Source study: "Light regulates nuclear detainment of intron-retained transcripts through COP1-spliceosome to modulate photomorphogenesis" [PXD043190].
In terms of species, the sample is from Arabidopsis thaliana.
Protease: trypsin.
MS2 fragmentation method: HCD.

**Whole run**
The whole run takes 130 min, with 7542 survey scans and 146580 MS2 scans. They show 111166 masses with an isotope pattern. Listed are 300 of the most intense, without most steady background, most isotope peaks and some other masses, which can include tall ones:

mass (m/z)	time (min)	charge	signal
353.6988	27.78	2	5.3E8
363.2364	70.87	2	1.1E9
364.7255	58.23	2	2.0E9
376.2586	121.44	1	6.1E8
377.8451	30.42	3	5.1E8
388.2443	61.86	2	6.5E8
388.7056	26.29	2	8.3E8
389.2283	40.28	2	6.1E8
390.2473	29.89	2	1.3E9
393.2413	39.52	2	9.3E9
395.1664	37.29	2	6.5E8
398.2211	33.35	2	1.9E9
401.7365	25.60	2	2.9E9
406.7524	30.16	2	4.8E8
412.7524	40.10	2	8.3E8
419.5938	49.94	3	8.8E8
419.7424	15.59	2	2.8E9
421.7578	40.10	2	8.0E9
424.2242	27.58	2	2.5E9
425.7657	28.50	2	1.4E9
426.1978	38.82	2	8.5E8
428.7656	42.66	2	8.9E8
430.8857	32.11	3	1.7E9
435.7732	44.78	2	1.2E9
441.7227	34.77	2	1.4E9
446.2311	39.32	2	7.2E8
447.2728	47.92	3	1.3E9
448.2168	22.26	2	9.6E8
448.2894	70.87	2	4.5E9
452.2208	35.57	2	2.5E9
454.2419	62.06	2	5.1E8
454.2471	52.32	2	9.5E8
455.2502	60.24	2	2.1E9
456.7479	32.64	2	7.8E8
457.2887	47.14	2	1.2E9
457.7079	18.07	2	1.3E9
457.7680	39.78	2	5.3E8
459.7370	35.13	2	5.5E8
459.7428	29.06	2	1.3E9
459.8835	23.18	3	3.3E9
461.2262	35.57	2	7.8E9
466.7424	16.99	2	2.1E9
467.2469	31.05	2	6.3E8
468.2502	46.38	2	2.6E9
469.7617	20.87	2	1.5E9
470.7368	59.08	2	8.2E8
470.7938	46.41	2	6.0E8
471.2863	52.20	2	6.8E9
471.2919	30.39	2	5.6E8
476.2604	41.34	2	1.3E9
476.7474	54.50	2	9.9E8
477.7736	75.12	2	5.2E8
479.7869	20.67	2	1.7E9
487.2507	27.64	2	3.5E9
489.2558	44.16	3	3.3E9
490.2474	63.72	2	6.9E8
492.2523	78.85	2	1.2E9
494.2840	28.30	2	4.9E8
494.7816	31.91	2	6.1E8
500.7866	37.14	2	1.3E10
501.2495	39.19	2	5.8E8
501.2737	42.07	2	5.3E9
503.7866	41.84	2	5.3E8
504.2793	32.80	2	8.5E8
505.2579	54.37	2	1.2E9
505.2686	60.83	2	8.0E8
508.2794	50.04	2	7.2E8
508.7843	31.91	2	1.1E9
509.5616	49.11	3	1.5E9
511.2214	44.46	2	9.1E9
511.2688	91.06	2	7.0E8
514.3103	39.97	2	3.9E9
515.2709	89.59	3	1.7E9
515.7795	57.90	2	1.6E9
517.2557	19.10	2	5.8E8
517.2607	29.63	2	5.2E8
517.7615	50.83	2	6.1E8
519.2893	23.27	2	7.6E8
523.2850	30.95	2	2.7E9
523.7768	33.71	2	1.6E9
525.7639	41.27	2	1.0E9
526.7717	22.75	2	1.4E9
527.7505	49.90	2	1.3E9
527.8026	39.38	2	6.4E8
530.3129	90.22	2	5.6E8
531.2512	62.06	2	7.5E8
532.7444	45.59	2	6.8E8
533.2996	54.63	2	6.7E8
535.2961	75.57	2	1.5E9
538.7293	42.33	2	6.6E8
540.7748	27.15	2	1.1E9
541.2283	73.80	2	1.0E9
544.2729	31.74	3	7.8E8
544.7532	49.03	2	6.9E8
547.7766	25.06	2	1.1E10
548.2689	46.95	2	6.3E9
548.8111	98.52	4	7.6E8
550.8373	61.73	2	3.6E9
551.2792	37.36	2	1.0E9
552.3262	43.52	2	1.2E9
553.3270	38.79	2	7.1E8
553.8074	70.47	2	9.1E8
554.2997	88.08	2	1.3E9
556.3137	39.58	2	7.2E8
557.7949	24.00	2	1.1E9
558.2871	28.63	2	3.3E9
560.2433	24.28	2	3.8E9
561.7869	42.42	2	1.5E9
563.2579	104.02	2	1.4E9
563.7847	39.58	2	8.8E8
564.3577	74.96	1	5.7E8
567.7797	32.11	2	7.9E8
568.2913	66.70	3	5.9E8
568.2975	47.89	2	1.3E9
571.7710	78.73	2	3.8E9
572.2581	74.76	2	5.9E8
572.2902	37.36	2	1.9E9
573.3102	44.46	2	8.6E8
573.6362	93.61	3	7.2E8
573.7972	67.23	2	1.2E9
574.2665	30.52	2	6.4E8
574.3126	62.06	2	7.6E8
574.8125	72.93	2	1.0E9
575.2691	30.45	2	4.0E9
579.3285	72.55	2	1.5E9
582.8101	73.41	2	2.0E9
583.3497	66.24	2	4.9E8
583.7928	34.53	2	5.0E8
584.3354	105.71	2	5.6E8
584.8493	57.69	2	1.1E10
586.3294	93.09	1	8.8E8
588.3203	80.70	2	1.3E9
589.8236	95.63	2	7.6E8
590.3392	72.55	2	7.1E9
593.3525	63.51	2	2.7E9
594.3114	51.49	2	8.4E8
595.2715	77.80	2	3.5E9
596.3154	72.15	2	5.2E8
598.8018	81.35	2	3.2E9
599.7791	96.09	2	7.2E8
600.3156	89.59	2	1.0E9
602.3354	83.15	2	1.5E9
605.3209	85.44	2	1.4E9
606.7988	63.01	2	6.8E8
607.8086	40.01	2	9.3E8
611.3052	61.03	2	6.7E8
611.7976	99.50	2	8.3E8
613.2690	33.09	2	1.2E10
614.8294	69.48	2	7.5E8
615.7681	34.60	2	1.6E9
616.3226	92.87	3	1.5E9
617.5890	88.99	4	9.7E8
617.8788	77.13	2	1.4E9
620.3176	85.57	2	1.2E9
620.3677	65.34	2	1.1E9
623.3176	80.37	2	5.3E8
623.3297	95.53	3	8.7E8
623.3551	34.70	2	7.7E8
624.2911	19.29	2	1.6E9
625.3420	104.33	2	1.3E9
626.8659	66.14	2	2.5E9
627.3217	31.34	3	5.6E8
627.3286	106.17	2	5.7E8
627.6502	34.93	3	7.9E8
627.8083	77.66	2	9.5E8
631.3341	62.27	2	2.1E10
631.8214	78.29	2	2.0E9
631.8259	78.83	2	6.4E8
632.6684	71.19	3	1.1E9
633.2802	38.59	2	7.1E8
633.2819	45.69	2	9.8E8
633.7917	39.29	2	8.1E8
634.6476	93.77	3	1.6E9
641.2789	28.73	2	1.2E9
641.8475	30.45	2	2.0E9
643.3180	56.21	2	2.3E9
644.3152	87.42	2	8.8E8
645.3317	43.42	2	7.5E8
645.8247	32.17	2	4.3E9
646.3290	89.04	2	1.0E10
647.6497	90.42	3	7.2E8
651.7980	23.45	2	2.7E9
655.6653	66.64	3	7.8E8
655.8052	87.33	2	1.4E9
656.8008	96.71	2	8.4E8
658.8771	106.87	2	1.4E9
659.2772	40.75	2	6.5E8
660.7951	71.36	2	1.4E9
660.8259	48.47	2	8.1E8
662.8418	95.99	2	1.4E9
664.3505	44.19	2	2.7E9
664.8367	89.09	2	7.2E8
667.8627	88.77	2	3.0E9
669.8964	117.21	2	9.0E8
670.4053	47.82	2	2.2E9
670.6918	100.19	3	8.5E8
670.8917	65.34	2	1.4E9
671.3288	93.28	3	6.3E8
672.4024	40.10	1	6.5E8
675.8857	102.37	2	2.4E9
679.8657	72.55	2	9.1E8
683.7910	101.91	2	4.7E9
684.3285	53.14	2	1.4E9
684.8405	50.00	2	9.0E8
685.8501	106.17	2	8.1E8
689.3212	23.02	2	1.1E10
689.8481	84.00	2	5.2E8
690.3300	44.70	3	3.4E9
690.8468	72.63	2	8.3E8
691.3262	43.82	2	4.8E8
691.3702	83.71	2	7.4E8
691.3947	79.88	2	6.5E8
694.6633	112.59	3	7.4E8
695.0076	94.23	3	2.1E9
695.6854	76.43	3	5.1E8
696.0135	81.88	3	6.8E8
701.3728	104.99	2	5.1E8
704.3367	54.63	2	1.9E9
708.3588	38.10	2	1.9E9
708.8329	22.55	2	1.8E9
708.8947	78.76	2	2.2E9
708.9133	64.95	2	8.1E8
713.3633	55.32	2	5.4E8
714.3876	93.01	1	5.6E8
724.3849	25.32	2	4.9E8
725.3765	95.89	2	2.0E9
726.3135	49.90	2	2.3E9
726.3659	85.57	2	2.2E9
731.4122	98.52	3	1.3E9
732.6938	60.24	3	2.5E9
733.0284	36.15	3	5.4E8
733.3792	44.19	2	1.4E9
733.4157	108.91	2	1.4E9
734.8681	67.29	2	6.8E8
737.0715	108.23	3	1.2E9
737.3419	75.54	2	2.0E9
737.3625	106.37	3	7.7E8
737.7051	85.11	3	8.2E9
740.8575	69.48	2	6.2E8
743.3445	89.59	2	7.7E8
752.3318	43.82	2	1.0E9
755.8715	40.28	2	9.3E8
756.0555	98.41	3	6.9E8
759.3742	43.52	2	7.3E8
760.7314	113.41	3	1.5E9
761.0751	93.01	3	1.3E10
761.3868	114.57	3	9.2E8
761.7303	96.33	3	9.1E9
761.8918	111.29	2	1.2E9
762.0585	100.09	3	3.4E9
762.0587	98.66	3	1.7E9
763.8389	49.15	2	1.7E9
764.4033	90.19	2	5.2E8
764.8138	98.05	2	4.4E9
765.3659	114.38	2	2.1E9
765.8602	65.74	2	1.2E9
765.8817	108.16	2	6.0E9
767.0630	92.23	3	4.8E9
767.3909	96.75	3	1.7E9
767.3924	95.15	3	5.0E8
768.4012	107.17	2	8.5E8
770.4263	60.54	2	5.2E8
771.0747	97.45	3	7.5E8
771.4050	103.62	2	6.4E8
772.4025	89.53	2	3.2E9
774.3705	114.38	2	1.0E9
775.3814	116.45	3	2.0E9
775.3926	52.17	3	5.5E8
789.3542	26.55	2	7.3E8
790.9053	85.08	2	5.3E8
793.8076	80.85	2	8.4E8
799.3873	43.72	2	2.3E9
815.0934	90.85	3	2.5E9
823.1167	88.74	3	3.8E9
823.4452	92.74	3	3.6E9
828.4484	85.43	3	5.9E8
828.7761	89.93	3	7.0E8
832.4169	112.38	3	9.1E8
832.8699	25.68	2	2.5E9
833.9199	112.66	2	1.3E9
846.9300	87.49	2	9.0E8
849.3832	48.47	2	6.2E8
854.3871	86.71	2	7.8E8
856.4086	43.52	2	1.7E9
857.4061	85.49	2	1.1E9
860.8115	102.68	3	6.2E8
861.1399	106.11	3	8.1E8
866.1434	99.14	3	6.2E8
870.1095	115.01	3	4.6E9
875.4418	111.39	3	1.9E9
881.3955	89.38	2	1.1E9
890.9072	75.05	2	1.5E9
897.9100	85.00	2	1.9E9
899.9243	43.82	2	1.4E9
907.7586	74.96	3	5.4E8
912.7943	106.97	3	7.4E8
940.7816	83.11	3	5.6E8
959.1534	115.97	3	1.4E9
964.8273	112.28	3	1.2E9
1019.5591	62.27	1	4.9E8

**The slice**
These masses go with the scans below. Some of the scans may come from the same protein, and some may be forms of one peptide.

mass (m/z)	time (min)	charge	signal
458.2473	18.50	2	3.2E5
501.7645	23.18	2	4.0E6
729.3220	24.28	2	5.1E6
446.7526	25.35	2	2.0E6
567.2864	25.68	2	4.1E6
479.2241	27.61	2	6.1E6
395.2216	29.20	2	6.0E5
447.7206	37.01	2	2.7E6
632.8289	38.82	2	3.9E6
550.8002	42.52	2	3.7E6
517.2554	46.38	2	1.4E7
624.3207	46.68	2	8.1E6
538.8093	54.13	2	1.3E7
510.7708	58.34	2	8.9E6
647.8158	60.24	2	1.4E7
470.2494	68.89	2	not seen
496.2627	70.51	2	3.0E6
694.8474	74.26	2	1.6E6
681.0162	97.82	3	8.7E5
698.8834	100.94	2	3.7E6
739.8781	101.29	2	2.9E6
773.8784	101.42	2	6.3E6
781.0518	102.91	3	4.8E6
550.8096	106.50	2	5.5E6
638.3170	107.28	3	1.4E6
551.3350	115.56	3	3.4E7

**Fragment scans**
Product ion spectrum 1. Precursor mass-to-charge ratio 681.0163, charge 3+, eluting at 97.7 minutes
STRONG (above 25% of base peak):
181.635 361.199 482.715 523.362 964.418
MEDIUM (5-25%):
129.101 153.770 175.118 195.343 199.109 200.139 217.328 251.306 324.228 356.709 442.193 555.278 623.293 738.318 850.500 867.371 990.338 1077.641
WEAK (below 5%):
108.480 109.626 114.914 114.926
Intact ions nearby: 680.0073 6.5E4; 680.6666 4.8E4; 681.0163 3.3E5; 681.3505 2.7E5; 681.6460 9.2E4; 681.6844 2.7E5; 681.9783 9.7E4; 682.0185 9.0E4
Labelled peaks:
* 175.118 = y1
* 361.199 = y2
* 623.293 = y4
* 738.318 = y5
* 867.371 = y6
* 964.418 = y7
* 482.715 = y7^2
* 200.139 = b2
* 523.362 = b5
* 850.500 = b8
* 1077.641 = b10
* 199.109 = int PT
* 324.228 = int PIL
* 442.193 = int PTEN
* 555.278 = int PTENL
What it could be: {"KAPILPTENLPEDFDWR": "firm"}

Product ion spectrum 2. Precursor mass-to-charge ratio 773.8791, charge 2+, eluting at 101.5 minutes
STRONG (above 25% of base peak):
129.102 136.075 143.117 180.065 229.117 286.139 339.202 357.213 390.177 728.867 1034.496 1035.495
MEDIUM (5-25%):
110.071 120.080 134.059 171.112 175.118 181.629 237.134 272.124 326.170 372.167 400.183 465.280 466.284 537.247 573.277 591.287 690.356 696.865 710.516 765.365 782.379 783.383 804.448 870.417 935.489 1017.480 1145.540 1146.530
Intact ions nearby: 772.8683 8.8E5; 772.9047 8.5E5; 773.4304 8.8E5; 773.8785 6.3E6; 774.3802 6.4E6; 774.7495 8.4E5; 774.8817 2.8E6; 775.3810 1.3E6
Labelled peaks:
* 390.177 = y3
* 537.247 = y4
* 765.365 = y6
* 1034.496 = y9
* 229.117 = b2
* 286.139 = b3
* 372.167 = y3-H2O
* 1145.540 = y10-NH3
* 272.124 = int DGV
* 400.183 = int DGVQ
* 110.071 = imm. H
* 120.080 = imm. F
What it could be: {"LDGVQPTADIFHSF": "good"}

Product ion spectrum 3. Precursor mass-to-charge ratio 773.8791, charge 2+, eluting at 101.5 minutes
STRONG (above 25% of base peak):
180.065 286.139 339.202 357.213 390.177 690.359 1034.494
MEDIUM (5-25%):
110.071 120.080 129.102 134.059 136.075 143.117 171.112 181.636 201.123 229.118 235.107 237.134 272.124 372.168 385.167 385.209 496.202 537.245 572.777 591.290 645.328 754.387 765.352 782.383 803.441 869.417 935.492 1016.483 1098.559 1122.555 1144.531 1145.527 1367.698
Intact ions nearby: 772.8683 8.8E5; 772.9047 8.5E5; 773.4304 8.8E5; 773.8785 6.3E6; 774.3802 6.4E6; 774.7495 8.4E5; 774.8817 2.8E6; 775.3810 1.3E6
The same precursor as scan 2 and at about the same time. The peaks in common include that scan's b2, b3, y3, y4, y6 and y9.
Labelled peaks:
* 390.177 = y3
* 537.245 = y4
* 765.352 = y6
* 1034.494 = y9
* 229.118 = b2
* 286.139 = b3
* 385.209 = b4
* 235.107 = y2-H2O
* 372.168 = y3-H2O
* 1016.483 = y9-H2O
* 1144.531 = y10-H2O
* 1145.527 = y10-NH3
* 572.777 = y10-H2O^2
* 201.123 = a2
* 357.213 = a4
* 272.124 = int DGV
* 645.328 = int PTADIF
* 110.071 = imm. H
* 120.080 = imm. F
What it could be: {"LDGVQPTADIFHSF": "firm"}

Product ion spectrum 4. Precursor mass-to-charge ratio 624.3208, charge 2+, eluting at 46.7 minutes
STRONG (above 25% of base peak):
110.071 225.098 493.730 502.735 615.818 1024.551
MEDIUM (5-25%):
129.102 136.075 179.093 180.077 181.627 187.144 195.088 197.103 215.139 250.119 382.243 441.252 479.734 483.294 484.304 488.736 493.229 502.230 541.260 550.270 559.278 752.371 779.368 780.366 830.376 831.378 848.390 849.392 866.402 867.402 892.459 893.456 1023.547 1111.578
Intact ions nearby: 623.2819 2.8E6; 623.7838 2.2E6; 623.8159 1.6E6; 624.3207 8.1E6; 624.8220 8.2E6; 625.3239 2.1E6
Labelled peaks:
* 382.243 = y3
* 483.294 = y4
* 1023.547 = y9
* 225.098 = b2
* 866.402 = b8
* 502.230 = b9^2
* 848.390 = b8-H2O
* 493.229 = b9-H2O^2
* 550.270 = b10-NH3^2
* 197.103 = a2
* 615.818 = p-NH3^2
* 541.260 = int PNSLE
* 110.071 = imm. H
What it could be: {"HSPNSLETHLL": "fair"}

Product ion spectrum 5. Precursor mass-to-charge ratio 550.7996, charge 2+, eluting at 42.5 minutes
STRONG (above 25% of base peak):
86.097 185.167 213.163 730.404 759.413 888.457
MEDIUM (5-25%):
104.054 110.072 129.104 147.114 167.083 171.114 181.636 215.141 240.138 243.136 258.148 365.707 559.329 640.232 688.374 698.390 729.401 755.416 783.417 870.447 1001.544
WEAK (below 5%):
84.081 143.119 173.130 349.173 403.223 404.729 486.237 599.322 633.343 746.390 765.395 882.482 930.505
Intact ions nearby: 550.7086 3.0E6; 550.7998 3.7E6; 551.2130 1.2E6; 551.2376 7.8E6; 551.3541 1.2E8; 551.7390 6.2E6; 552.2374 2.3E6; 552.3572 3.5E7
Labelled peaks:
* 403.223 = y4
* 559.329 = y5
* 688.374 = y6
* 759.413 = y7
* 888.457 = y8
* 1001.544 = y9
* 213.163 = b2
* 698.390 = b6
* 882.482 = b8
* 870.447 = y8-H2O
* 185.167 = a2
* 215.141 = int LE-CO
* 243.136 = int LE
* 486.237 = int EAER
* 86.097 = imm. L/I
What it could be: {"VLEAERPSIS": "firm"}

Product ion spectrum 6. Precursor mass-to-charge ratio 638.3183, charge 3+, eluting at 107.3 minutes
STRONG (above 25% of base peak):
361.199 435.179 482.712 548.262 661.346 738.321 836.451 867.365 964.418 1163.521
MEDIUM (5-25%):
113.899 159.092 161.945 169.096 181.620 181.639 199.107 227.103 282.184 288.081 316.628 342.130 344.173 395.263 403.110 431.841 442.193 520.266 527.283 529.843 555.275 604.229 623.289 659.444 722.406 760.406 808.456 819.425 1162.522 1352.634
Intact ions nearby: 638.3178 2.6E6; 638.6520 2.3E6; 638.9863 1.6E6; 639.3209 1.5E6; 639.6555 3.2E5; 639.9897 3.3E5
Against scan 1, this peptide measures about 128.09 Da lighter. Recurring here: that scan's y2, y4, y5, y6, y7 and y7^2. Moved by the same mass: scan 1's b5 to 395.263 (b4 here), b8 to 722.406 (b7 here).
Labelled peaks:
* 361.199 = y2
* 623.289 = y4
* 738.321 = y5
* 867.365 = y6
* 964.418 = y7
* 482.712 = y7^2
* 169.096 = b2
* 282.184 = b3
* 395.263 = b4
* 722.406 = b7
* 836.451 = b8
* 344.173 = y2-NH3
* 819.425 = b8-NH3
* 808.456 = a8
* 199.107 = int PT
* 227.103 = int PE
* 342.130 = int PED
* 442.193 = int PTEN
* 555.275 = int PTENL
* 604.229 = int PEDFD
* 159.092 = imm. W
What it could be: {"APILPTENLPEDFDWR": "firm"}

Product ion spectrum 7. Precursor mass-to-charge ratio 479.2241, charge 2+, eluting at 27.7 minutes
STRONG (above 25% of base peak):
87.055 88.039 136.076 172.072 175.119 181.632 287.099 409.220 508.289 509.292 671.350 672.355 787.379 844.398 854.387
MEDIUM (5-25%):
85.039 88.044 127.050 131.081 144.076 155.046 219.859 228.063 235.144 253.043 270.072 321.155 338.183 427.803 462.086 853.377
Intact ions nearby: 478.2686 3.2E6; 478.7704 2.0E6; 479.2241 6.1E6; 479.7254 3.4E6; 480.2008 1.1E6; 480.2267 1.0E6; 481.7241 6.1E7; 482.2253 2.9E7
Labelled peaks:
* 175.119 = y1
* 338.183 = y2
* 409.220 = y3
* 508.289 = y4
* 671.350 = y5
* 172.072 = b2
* 287.099 = b3
* 321.155 = y2-NH3
* 155.046 = b2-NH3
* 270.072 = b3-NH3
* 87.055 = a1
* 144.076 = a2
* 88.039 = imm. D
* 136.076 = imm. Y
What it could be: {"NGDYVAYR": "firm"}

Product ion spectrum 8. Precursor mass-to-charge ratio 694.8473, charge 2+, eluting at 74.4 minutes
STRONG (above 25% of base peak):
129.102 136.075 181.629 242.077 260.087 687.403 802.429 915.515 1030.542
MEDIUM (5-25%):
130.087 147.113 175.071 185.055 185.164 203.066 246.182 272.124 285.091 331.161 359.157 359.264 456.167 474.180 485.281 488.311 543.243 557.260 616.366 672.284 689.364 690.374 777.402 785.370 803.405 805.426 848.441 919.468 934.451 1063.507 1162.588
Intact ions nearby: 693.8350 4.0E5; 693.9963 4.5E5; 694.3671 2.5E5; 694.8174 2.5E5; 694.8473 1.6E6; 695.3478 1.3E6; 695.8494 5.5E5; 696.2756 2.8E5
Labelled peaks:
* 147.113 = y1
* 246.182 = y2
* 359.264 = y3
* 488.311 = y4
* 616.366 = y6
* 687.403 = y7
* 802.429 = y8
* 915.515 = y9
* 1030.542 = y10
* 203.066 = b2
* 260.087 = b3
* 359.157 = b4
* 474.180 = b5
* 129.102 = y1-H2O
* 130.087 = y1-NH3
* 185.055 = b2-H2O
* 242.077 = b3-H2O
* 456.167 = b5-H2O
* 175.071 = a2
* 331.161 = a4
* 272.124 = int GVD
What it could be: {"DSGVDIDAGAELVK": "firm"}

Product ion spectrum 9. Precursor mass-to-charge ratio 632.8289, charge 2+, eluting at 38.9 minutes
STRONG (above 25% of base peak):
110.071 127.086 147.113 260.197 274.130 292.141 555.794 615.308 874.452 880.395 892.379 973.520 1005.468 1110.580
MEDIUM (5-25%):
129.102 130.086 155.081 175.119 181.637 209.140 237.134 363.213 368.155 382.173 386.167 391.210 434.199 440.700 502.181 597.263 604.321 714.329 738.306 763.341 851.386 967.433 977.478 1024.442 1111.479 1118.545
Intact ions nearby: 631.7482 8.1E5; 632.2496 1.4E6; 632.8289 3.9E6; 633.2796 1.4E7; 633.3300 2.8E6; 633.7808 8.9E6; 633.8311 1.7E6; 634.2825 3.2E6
Labelled peaks:
* 147.113 = y1
* 260.197 = y2
* 874.452 = y7
* 973.520 = y8
* 1110.580 = y9
* 555.794 = y9^2
* 604.321 = y10^2
* 155.081 = b2
* 292.141 = b3
* 391.210 = b4
* 763.341 = b7
* 382.173 = b7^2
* 892.379 = b8
* 1005.468 = b9
* 1118.545 = b10
* 129.102 = y1-H2O
* 130.086 = y1-NH3
* 274.130 = b3-H2O
* 127.086 = a2
* 363.213 = a4
* 209.140 = int HV-CO
* 237.134 = int HV
* 502.181 = int DEQE
* 110.071 = imm. H
What it could be: {"GPHVDEQELIK": "firm"}
Another precursor seems to contribute: GPSGSPWYGSDR [z=2] - y1 175.119, b5 386.167, y4 434.199, y5 597.263, y7 880.395, y8 967.433, y10 1111.479

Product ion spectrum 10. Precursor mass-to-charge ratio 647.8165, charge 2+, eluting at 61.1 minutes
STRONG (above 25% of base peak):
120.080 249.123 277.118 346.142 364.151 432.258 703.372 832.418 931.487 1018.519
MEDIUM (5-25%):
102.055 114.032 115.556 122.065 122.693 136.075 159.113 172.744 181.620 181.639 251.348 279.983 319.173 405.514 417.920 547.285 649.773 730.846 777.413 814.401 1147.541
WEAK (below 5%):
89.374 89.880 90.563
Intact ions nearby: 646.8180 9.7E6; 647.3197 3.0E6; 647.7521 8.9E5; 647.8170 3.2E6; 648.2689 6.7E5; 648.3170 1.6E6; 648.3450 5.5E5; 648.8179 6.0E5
Labelled peaks:
* 319.173 = y3
* 432.258 = y4
* 547.285 = y5
* 703.372 = y7
* 832.418 = y8
* 931.487 = y9
* 1018.519 = y10
* 277.118 = b2
* 364.151 = b3
* 814.401 = y8-H2O
* 346.142 = b3-H2O
* 249.123 = a2
* 102.055 = imm. E
* 120.080 = imm. F
What it could be: {"FESVEGVDIGSR": "firm"}

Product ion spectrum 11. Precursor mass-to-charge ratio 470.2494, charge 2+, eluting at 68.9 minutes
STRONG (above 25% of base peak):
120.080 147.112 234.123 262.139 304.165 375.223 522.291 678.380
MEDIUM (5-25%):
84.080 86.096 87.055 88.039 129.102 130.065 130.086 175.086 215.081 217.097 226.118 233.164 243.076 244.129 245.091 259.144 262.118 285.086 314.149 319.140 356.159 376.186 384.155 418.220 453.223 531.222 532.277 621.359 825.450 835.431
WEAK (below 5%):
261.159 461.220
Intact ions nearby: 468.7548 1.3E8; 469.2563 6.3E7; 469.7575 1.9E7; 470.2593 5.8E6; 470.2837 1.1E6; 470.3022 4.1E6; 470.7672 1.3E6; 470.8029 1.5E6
Labelled peaks:
* 147.112 = y1
* 262.139 = y2
* 375.223 = y3
* 522.291 = y4
* 621.359 = y5
* 678.380 = y6
* 825.450 = y7
* 262.118 = b2
* 319.140 = b3
* 129.102 = y1-H2O
* 130.086 = y1-NH3
* 244.129 = y2-H2O
* 245.091 = b2-NH3
* 87.055 = a1
* 234.123 = a2
* 233.164 = int FI-CO
* 261.159 = int FI
* 304.165 = int FGV
* 376.186 = int FID
* 84.080 = imm. K-NH3
* 86.096 = imm. L/I
* 88.039 = imm. D
* 120.080 = imm. F
What it could be: {"NFGVFIDK": "firm"}

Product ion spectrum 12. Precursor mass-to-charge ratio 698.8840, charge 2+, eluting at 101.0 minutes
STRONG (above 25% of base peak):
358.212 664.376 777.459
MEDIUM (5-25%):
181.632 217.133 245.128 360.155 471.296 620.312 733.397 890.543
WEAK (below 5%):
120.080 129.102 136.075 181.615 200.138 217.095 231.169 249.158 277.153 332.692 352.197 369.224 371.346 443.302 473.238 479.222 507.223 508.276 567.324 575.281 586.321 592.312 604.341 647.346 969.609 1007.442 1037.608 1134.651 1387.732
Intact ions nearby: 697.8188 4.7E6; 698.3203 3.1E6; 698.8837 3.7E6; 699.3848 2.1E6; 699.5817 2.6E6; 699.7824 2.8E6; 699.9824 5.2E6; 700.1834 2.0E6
Labelled peaks:
* 369.224 = y3
* 567.324 = y5
* 664.376 = y6
* 332.692 = y6^2
* 777.459 = y7
* 890.543 = y8
* 1037.608 = y9
* 360.155 = b3
* 507.223 = b4
* 620.312 = b5
* 733.397 = b6
* 352.197 = y3-NH3
* 647.346 = y6-NH3
* 592.312 = a5
* 217.133 = int PF-CO
* 245.128 = int PF
* 358.212 = int PFL
* 471.296 = int PFLL
* 473.238 = int DPFL
* 120.080 = imm. F
What it could be: {"FDPFLLPPTPPR": "firm"}

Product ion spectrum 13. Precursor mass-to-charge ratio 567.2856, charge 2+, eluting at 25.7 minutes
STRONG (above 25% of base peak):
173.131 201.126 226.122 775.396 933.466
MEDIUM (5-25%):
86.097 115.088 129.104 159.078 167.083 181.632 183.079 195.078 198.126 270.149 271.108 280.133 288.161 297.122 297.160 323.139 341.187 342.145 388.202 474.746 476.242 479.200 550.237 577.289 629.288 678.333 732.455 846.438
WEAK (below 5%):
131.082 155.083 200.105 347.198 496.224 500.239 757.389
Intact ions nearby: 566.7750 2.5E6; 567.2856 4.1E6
Labelled peaks:
* 347.198 = y3
* 476.242 = y4
* 577.289 = y5
* 678.333 = y6
* 775.396 = y7
* 388.202 = y7^2
* 846.438 = y8
* 933.466 = y9
* 201.126 = b2
* 288.161 = b3
* 129.104 = y1-H2O
* 757.389 = y7-H2O
* 270.149 = b3-H2O
* 341.187 = b4-H2O
* 173.131 = a2
* 131.082 = int SA-CO
* 159.078 = int SA
* 500.239 = int PTTEA
* 629.288 = int PTTEAE
* 86.097 = imm. L/I
What it could be: {"SISAPTTEAEK": "firm"}

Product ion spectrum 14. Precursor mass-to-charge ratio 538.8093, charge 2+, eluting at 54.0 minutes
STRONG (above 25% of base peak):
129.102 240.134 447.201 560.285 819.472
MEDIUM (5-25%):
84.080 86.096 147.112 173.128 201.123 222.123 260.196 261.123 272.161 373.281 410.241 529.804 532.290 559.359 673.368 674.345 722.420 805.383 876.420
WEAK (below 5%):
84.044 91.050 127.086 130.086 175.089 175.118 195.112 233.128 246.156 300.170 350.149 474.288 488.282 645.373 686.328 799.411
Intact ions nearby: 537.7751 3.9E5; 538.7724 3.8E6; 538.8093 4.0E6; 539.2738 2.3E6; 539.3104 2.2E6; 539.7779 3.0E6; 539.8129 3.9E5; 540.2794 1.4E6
Labelled peaks:
* 147.112 = y1
* 260.196 = y2
* 373.281 = y3
* 559.359 = y4
* 722.420 = y5
* 819.472 = y6
* 410.241 = y6^2
* 474.288 = y7^2
* 129.102 = y1-H2O
* 130.086 = y1-NH3
* 240.134 = b2-H2O
* 686.328 = b5-H2O
* 799.411 = b6-H2O
* 529.804 = p-H2O^2
* 447.201 = int PYW
* 560.285 = int PYWI
* 673.368 = int PYWII
* 84.044 = imm. E-H2O
* 84.080 = imm. K-NH3
* 86.096 = imm. L/I
What it could be: {"EKPYWIIK": "firm"}
Another precursor seems to contribute: SLAMGELEAR [z=2] - y1 175.118, b2 201.123, y2 246.156, b3 272.161, y4 488.282, y6 674.345, y7 805.383, y8 876.420

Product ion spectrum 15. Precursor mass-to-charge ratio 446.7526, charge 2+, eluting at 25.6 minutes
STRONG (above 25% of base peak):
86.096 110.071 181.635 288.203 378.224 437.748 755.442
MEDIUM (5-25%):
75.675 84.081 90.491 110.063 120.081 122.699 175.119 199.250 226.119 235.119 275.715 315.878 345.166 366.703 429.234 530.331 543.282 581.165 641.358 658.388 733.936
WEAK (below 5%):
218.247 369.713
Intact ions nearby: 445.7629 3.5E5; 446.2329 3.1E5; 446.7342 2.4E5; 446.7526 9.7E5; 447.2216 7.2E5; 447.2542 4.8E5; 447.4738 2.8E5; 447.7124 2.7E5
Labelled peaks:
* 175.119 = y1
* 288.203 = y2
* 530.331 = y4
* 658.388 = y5
* 755.442 = y6
* 378.224 = y6^2
* 235.119 = b2
* 641.358 = y5-NH3
* 369.713 = y6-NH3^2
* 345.166 = b3-H2O
* 437.748 = p-H2O^2
* 226.119 = int PQ
* 86.096 = imm. L/I
* 110.071 = imm. H
What it could be: {"HPQLELR": "fair"}

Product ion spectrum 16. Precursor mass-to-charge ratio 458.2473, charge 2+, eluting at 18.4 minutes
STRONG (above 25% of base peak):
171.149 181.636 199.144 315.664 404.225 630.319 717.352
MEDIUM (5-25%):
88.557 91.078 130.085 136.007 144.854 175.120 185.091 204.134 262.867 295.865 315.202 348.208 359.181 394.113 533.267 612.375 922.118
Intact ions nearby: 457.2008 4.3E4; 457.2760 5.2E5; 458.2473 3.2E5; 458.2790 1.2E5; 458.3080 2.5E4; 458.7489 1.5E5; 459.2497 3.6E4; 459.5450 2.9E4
Labelled peaks:
* 175.120 = y1
* 404.225 = y4
* 533.267 = y5
* 630.319 = y6
* 315.664 = y6^2
* 717.352 = y7
* 359.181 = y7^2
* 199.144 = b2
* 171.149 = a2
* 185.091 = int SP
What it could be: {"VVSPEAASR": "firm"}

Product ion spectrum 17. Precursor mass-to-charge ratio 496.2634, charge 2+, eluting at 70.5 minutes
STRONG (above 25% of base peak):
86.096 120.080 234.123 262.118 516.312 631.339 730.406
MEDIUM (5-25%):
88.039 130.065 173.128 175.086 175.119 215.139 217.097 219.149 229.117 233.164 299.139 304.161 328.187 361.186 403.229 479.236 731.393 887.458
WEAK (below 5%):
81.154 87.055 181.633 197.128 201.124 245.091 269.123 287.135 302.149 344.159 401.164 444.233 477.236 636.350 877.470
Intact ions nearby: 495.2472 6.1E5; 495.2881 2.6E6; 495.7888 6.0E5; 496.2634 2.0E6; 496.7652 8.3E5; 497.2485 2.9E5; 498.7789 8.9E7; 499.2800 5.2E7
Labelled peaks:
* 175.119 = y1
* 304.161 = y2
* 403.229 = y3
* 516.312 = y4
* 631.339 = y5
* 730.406 = y6
* 877.470 = y7
* 262.118 = b2
* 361.186 = b3
* 287.135 = y2-NH3
* 245.091 = b2-NH3
* 344.159 = b3-NH3
* 87.055 = a1
* 234.123 = a2
* 201.124 = int DL-CO
* 229.117 = int DL
* 328.187 = int VDL
* 86.096 = imm. L/I
* 88.039 = imm. D
* 120.080 = imm. F
What it could be: {"NFVDLVER": "firm"}

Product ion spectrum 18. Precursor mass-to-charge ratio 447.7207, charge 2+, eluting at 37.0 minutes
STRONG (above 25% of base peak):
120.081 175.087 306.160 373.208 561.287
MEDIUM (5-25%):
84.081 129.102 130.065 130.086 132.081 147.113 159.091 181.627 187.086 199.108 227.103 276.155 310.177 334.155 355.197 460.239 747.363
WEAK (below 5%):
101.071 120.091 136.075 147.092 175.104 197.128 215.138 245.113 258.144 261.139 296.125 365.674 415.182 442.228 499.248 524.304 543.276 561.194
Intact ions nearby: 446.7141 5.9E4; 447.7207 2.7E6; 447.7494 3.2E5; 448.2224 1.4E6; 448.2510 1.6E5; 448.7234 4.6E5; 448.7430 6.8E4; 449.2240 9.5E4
Labelled peaks:
* 147.113 = y1
* 276.155 = y2
* 373.208 = y3
* 460.239 = y4
* 561.287 = y5
* 747.363 = y6
* 334.155 = b2
* 129.102 = y1-H2O
* 130.086 = y1-NH3
* 258.144 = y2-H2O
* 355.197 = y3-H2O
* 442.228 = y4-H2O
* 543.276 = y5-H2O
* 365.674 = y6-NH3^2
* 306.160 = a2
* 199.108 = int PE-CO
* 227.103 = int PE
* 415.182 = int TSPE
* 84.081 = imm. K-NH3
* 120.081 = imm. F
* 159.091 = imm. W
What it could be: {"FWTSPEK": "firm"}

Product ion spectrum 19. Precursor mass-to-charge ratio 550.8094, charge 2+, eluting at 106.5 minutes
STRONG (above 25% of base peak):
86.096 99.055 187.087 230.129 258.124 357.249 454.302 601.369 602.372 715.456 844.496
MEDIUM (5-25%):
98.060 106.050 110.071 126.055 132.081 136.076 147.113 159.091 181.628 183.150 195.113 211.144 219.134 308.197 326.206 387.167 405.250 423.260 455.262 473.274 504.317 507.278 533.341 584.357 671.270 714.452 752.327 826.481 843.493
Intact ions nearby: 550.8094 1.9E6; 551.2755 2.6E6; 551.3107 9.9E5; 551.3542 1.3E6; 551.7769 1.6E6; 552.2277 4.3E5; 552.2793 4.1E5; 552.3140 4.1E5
Labelled peaks:
* 147.113 = y1
* 504.317 = y4
* 601.369 = y5
* 714.452 = y6
* 843.493 = y7
* 258.124 = b2
* 387.167 = b3
* 230.129 = a2
* 308.197 = int LPP
* 455.262 = int PPLF
* 86.096 = imm. L/I
* 159.091 = imm. W
What it could be: {"AWELPPLFK": "firm"}

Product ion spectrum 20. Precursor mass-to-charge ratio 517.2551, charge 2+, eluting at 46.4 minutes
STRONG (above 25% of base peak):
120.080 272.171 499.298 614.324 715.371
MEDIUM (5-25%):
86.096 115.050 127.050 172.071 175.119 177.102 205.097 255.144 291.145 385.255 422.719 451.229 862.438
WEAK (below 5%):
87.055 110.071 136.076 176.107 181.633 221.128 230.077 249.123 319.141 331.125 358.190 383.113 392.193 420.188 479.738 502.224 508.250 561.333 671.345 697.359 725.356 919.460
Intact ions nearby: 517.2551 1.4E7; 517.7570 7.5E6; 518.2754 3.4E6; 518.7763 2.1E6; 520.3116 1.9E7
Labelled peaks:
* 175.119 = y1
* 272.171 = y2
* 385.255 = y3
* 499.298 = y4
* 614.324 = y5
* 715.371 = y6
* 358.190 = y6^2
* 862.438 = y7
* 919.460 = y8
* 115.050 = b2
* 172.071 = b3
* 319.141 = b4
* 420.188 = b5
* 255.144 = y2-NH3
* 697.359 = y6-H2O
* 422.719 = y7-H2O^2
* 451.229 = y8-H2O^2
* 479.738 = y9-H2O^2
* 87.055 = a2
* 291.145 = a4
* 392.193 = a5
* 508.250 = p-H2O^2
* 177.102 = int GF-CO
* 205.097 = int GF
* 221.128 = int FT-CO
* 230.077 = int DN
* 249.123 = int FT
* 331.125 = int TDN
* 86.096 = imm. L/I
* 120.080 = imm. F
What it could be: {"GGGFTDNIPR": "firm"}

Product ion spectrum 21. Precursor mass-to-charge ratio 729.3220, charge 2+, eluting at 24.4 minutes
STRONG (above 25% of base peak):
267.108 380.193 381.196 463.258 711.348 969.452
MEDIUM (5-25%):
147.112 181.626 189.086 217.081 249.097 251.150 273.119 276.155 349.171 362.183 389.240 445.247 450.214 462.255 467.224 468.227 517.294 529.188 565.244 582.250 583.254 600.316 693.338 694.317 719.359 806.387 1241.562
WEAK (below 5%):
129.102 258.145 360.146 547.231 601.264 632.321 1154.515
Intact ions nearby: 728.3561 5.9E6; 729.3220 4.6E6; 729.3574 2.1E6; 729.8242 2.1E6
Labelled peaks:
* 147.112 = y1
* 276.155 = y2
* 389.240 = y3
* 517.294 = y4
* 632.321 = y5
* 719.359 = y6
* 806.387 = y7
* 969.452 = y8
* 1154.515 = y10
* 1241.562 = y11
* 217.081 = b2
* 129.102 = y1-H2O
* 258.145 = y2-H2O
* 189.086 = a2
* 273.119 = int SGQ
What it could be: {"SESGQYSSDQIEK": "firm"}

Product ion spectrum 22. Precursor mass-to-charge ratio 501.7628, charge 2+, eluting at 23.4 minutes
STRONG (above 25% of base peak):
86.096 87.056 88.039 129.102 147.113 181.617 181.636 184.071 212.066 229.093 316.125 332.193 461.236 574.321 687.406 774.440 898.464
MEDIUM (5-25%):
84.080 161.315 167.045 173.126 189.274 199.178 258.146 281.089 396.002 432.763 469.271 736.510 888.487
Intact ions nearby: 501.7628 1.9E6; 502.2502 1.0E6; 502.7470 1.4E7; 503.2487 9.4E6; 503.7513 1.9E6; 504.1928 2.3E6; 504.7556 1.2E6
Labelled peaks:
* 147.113 = y1
* 332.193 = y3
* 461.236 = y4
* 574.321 = y5
* 687.406 = y6
* 774.440 = y7
* 888.487 = y8
* 229.093 = b2
* 316.125 = b3
* 129.102 = y1-H2O
* 258.146 = y2-NH3
* 212.066 = b2-NH3
* 87.056 = a1
* 84.080 = imm. K-NH3
* 86.096 = imm. L/I
What it could be: {"NNSLLEGQK": "firm"}

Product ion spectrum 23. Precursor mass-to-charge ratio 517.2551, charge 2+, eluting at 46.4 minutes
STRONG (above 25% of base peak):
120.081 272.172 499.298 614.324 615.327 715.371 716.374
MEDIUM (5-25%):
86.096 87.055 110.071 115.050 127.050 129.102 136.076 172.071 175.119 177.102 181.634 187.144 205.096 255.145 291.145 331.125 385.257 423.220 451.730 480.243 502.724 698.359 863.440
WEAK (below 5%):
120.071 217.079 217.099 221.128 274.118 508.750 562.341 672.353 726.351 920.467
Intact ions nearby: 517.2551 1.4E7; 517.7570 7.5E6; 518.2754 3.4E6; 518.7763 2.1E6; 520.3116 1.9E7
Same precursor as scan 20 and at about the same time. Shared peaks include that scan's b2, b3, y1, y2, y3, y4, y5 and y6.
Labelled peaks:
* 175.119 = y1
* 272.172 = y2
* 385.257 = y3
* 499.298 = y4
* 614.324 = y5
* 715.371 = y6
* 115.050 = b2
* 172.071 = b3
* 255.145 = y2-NH3
* 87.055 = a2
* 177.102 = int GF-CO
* 205.096 = int GF
* 331.125 = int TDN
* 86.096 = imm. L/I
* 120.081 = imm. F
What it could be: {"GGGFTDNIPR": "firm"}

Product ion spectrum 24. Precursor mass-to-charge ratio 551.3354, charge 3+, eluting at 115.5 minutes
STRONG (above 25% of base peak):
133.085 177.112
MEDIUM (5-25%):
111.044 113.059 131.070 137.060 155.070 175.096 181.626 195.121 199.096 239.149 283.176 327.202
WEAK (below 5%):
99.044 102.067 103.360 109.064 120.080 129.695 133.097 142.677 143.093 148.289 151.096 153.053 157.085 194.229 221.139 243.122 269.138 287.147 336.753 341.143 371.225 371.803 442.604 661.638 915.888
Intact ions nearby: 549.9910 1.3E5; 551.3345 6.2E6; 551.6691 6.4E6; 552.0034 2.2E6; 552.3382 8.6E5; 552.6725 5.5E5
Labelled peaks: no ion series assigned
What it could be: unknown

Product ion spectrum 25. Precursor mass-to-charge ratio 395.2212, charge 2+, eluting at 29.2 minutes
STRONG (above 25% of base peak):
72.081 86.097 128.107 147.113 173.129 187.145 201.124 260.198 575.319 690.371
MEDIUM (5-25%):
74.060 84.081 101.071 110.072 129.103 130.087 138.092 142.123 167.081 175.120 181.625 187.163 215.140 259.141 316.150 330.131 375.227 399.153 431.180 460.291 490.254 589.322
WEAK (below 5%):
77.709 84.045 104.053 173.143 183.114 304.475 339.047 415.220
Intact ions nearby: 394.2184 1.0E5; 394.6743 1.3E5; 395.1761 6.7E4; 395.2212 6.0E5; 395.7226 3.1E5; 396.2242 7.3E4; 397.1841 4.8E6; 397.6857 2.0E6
Labelled peaks:
* 147.113 = y1
* 260.198 = y2
* 375.227 = y3
* 490.254 = y4
* 589.322 = y5
* 690.371 = y6
* 201.124 = b2
* 415.220 = b4
* 129.103 = y1-H2O
* 130.087 = y1-NH3
* 183.114 = b2-H2O
* 173.129 = a2
* 316.150 = int TVD
* 330.131 = int VDD
* 431.180 = int TVDD
* 72.081 = imm. V
* 74.060 = imm. T
* 84.081 = imm. K-NH3
* 86.097 = imm. L/I
What it could be: {"VTVDDIK": "firm"}

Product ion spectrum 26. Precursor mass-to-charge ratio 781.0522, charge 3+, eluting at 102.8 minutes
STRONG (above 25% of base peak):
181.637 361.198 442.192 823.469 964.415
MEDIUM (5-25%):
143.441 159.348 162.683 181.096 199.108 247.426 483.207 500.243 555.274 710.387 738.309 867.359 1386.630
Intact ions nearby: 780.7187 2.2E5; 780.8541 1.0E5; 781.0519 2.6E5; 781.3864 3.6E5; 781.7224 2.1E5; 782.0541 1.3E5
Relative to scan 1, the neutral mass is about 300.11 Da heavier. Recurring here: that scan's y2, y5, y6 and y7. Shifted by that mass: that scan's b2 to 500.243 (b5 here), b5 to 823.469 (b8 here).
Labelled peaks:
* 361.198 = y2
* 738.309 = y5
* 867.359 = y6
* 964.415 = y7
* 500.243 = b5
* 710.387 = b7
* 823.469 = b8
* 181.096 = int PT-H2O
* 199.108 = int PT
* 442.192 = int PTEN
* 555.274 = int PTENL
What it could be: {"DANKAPILPTENLPEDFDWR": "good"}

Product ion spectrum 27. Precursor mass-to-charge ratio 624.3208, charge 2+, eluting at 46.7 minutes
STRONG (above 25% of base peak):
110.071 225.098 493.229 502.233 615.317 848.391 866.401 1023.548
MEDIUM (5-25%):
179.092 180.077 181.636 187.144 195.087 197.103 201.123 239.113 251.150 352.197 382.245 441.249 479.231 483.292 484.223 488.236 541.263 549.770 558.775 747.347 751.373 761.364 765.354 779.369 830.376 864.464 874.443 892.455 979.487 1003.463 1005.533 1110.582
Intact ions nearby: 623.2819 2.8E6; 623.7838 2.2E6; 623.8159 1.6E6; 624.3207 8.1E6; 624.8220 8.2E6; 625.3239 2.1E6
Labelled peaks:
* 382.245 = y3
* 483.292 = y4
* 1023.548 = y9
* 1110.582 = y10
* 225.098 = b2
* 765.354 = b7
* 866.401 = b8
* 1003.463 = b9
* 502.233 = b9^2
* 558.775 = b10^2
* 1005.533 = y9-H2O
* 747.347 = b7-H2O
* 848.391 = b8-H2O
* 493.229 = b9-H2O^2
* 549.770 = b10-H2O^2
* 197.103 = a2
* 615.317 = p-H2O^2
* 201.123 = int SL
* 239.113 = int TH
* 251.150 = int HL
* 352.197 = int THL
* 541.263 = int PNSLE
* 110.071 = imm. H
What it could be: {"HSPNSLETHLL": "firm"}

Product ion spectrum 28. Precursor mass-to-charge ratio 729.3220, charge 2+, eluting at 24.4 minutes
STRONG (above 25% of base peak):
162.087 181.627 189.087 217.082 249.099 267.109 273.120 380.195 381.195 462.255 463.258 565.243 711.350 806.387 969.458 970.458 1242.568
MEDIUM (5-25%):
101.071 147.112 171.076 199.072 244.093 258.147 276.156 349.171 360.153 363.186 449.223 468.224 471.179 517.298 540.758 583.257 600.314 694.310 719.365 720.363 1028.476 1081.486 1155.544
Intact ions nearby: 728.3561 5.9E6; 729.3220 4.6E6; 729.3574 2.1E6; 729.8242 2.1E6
Same precursor as scan 21 and at about the same time. Recurring here: that scan's b2, y1, y2, y4, y6, y7 and y8.
Labelled peaks:
* 147.112 = y1
* 276.156 = y2
* 517.298 = y4
* 719.365 = y6
* 806.387 = y7
* 969.458 = y8
* 217.082 = b2
* 258.147 = y2-H2O
* 199.072 = b2-H2O
* 471.179 = b5-H2O
* 189.087 = a2
* 273.120 = int SGQ
* 101.071 = imm. Q
What it could be: {"SESGQYSSDQIEK": "firm"}

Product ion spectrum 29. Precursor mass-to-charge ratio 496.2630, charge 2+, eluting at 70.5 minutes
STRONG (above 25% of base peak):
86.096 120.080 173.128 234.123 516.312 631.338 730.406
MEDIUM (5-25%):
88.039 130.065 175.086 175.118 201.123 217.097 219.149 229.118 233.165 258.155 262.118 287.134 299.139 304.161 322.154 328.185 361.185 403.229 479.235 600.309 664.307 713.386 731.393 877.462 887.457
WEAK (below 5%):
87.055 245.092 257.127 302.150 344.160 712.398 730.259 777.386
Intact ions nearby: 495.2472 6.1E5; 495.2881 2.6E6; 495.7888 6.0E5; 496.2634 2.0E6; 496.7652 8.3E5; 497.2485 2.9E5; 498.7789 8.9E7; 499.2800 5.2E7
Same precursor as scan 17 and at about the same time. Recurring here: scan 17's b2, b3, y1, y2, y3, y4, y5 and y6.
Labelled peaks:
* 175.118 = y1
* 304.161 = y2
* 403.229 = y3
* 516.312 = y4
* 631.338 = y5
* 730.406 = y6
* 262.118 = b2
* 361.185 = b3
* 287.134 = y2-NH3
* 712.398 = y6-H2O
* 713.386 = y6-NH3
* 245.092 = b2-NH3
* 344.160 = b3-NH3
* 87.055 = a1
* 234.123 = a2
* 201.123 = int DL-CO
* 229.118 = int DL
* 328.185 = int VDL
* 86.096 = imm. L/I
* 88.039 = imm. D
* 120.080 = imm. F
What it could be: {"NFVDLVER": "firm"}

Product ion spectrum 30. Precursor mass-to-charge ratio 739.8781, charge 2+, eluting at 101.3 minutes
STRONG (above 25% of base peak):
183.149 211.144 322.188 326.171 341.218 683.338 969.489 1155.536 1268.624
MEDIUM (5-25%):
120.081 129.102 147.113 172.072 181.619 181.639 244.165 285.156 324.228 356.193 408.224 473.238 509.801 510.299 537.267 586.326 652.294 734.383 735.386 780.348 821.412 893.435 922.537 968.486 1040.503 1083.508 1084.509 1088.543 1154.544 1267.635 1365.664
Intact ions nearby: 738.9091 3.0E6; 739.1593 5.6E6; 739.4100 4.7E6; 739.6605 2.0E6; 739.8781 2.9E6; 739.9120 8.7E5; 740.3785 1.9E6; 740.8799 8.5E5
Labelled peaks:
* 147.113 = y1
* 408.224 = y3
* 537.267 = y4
* 652.294 = y5
* 780.348 = y6
* 893.435 = y7
* 1040.503 = y8
* 1155.536 = y9
* 1268.624 = y10
* 1365.664 = y11
* 683.338 = y11^2
* 211.144 = b2
* 324.228 = b3
* 586.326 = b5
* 129.102 = y1-H2O
* 183.149 = a2
* 326.171 = int PLD
* 473.238 = int PLDF
* 120.081 = imm. F
What it could be: {"IPLDFLQDENFK": "firm"}
Another precursor seems to contribute: NGIAVEKPIYNHVTGLLDPPELIQPPK [z=4] - b2 172.072, y2 244.165, b3 285.156, y3 341.218, b4 356.193, b9 922.537

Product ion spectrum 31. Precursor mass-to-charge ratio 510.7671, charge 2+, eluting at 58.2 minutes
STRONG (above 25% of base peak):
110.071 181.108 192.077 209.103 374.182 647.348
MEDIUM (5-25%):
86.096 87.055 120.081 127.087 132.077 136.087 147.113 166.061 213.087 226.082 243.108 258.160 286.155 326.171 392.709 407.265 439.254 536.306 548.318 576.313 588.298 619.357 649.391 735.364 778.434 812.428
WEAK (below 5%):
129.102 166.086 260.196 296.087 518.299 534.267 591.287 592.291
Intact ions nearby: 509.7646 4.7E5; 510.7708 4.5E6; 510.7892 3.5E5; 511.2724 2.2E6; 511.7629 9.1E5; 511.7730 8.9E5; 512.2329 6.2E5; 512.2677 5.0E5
Labelled peaks:
* 166.086 = y1
* 374.182 = y3
* 812.428 = y7
* 209.103 = b2
* 534.267 = b5
* 647.348 = b6
* 392.709 = b7^2
* 181.108 = a2
* 619.357 = a6
* 213.087 = int PD
* 326.171 = int PDL
* 439.254 = int PDLI
* 576.313 = int PDLIH
* 86.096 = imm. L/I
* 110.071 = imm. H
* 120.081 = imm. F
What it could be: {"AHPDLIHAF": "good"}

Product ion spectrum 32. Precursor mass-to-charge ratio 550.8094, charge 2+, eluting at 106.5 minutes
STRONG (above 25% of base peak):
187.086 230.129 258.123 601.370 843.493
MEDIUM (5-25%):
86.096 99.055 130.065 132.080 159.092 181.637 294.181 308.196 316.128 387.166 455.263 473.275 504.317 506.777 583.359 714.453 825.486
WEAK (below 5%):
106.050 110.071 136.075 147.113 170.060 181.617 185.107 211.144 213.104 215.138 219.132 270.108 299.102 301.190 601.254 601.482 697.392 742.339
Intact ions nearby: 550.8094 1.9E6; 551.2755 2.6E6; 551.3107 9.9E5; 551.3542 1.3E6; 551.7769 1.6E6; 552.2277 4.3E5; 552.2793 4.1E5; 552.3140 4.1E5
The same precursor as scan 19 and at about the same time. Shared peaks include scan 19's b2, b3, y1, y4, y5, y6 and y7.
Labelled peaks:
* 147.113 = y1
* 294.181 = y2
* 504.317 = y4
* 601.370 = y5
* 301.190 = y5^2
* 714.453 = y6
* 843.493 = y7
* 258.123 = b2
* 387.166 = b3
* 825.486 = y7-H2O
* 506.777 = y8-NH3^2
* 230.129 = a2
* 211.144 = int LP
* 308.196 = int LPP
* 316.128 = int WE
* 455.263 = int PPLF
* 86.096 = imm. L/I
* 159.092 = imm. W
What it could be: {"AWELPPLFK": "firm"}

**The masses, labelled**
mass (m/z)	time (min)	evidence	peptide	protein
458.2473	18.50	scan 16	VVSPEAASR	PUR5
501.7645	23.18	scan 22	NNSLLEGQK	Clustered mitochondria protein homolog (A0A7G2EQQ3)
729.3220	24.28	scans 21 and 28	SESGQYSSDQIEK	NAA15
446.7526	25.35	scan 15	HPQLELR (uncertain)	EIF(ISO)4G2, if the peptide is right
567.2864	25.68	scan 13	SISAPTTEAEK	NAA15
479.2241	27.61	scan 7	NGDYVAYR	PUR5
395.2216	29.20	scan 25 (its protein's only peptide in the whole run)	VTVDDIK	Dienelactone hydrolase domain-containing protein (A0A178VJ10) (rests on one peptide)
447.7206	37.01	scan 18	FWTSPEK	HPR2
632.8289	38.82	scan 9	GPHVDEQELIK	HPR2
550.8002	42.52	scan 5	VLEAERPSIS	NAA15
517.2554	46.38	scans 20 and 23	GGGFTDNIPR	PUR5
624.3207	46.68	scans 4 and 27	HSPNSLETHLL	NAA15
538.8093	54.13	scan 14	EKPYWIIK	RD19A (or a close relative)
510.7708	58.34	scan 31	AHPDLIHAF	Clustered mitochondria protein homolog (A0A7G2EQQ3)
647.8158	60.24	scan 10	FESVEGVDIGSR	CCR4-4
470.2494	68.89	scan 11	NFGVFIDK	PTC52
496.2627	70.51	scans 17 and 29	NFVDLVER	CYP38
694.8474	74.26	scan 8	DSGVDIDAGAELVK	PUR5
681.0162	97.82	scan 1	KAPILPTENLPEDFDWR	RD19A
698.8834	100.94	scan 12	FDPFLLPPTPPR	PTC52
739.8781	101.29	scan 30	IPLDFLQDENFK	NAA15
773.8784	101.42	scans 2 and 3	LDGVQPTADIFHSF	At4g35850
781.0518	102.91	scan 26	DANKAPILPTENLPEDFDWR	RD19A
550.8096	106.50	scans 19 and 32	AWELPPLFK	PUR5
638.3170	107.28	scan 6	APILPTENLPEDFDWR	RD19A
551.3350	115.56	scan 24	unlabelled	-

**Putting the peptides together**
- Scans 1, 6, 14 and 26: 4 peptides of Cysteine protease RD19A (RD19A, P43296). These scans cover residues 123-142 and 321-328 of its 368 residues. 1 of the peptides could also come from a close relative.
- Scans 5, 13, 21, 27, 28 and 30: 5 peptides of N-terminal acetyltransferase A complex auxiliary subunit NAA15 (NAA15, Q8VZM1). These scans cover residues 271-283, 304-315, 663-673, 717-727 and 732-741 of its 897 residues. Scan 4 may belong here too.
- Scans 7, 8, 16, 19, 20, 23 and 32: 5 peptides of Phosphoribosylformylglycinamidine cyclo-ligase, chloroplastic (PUR5, Q05728). These scans cover residues 70-83, 297-306, 320-328, 354-362 and 369-376 of its 389 residues.
- Scans 9 and 18: 2 peptides of Glyoxylate/hydroxypyruvate reductase A HPR2 (HPR2, Q9CA90). These scans cover residues 29-35 and 233-243 of its 313 residues.
- Scans 11 and 12: 2 peptides of Protochlorophyllide-dependent translocon component 52, chloroplastic (PTC52, Q8W496). These scans cover residues 379-386 and 458-469 of its 559 residues.
- Scans 22 and 31: 2 peptides of Clustered mitochondria protein homolog (AT9943_LOCUS13402, A0A7G2EQQ3). These scans cover residues 1269-1277 and 1620-1628 of its 1634 residues.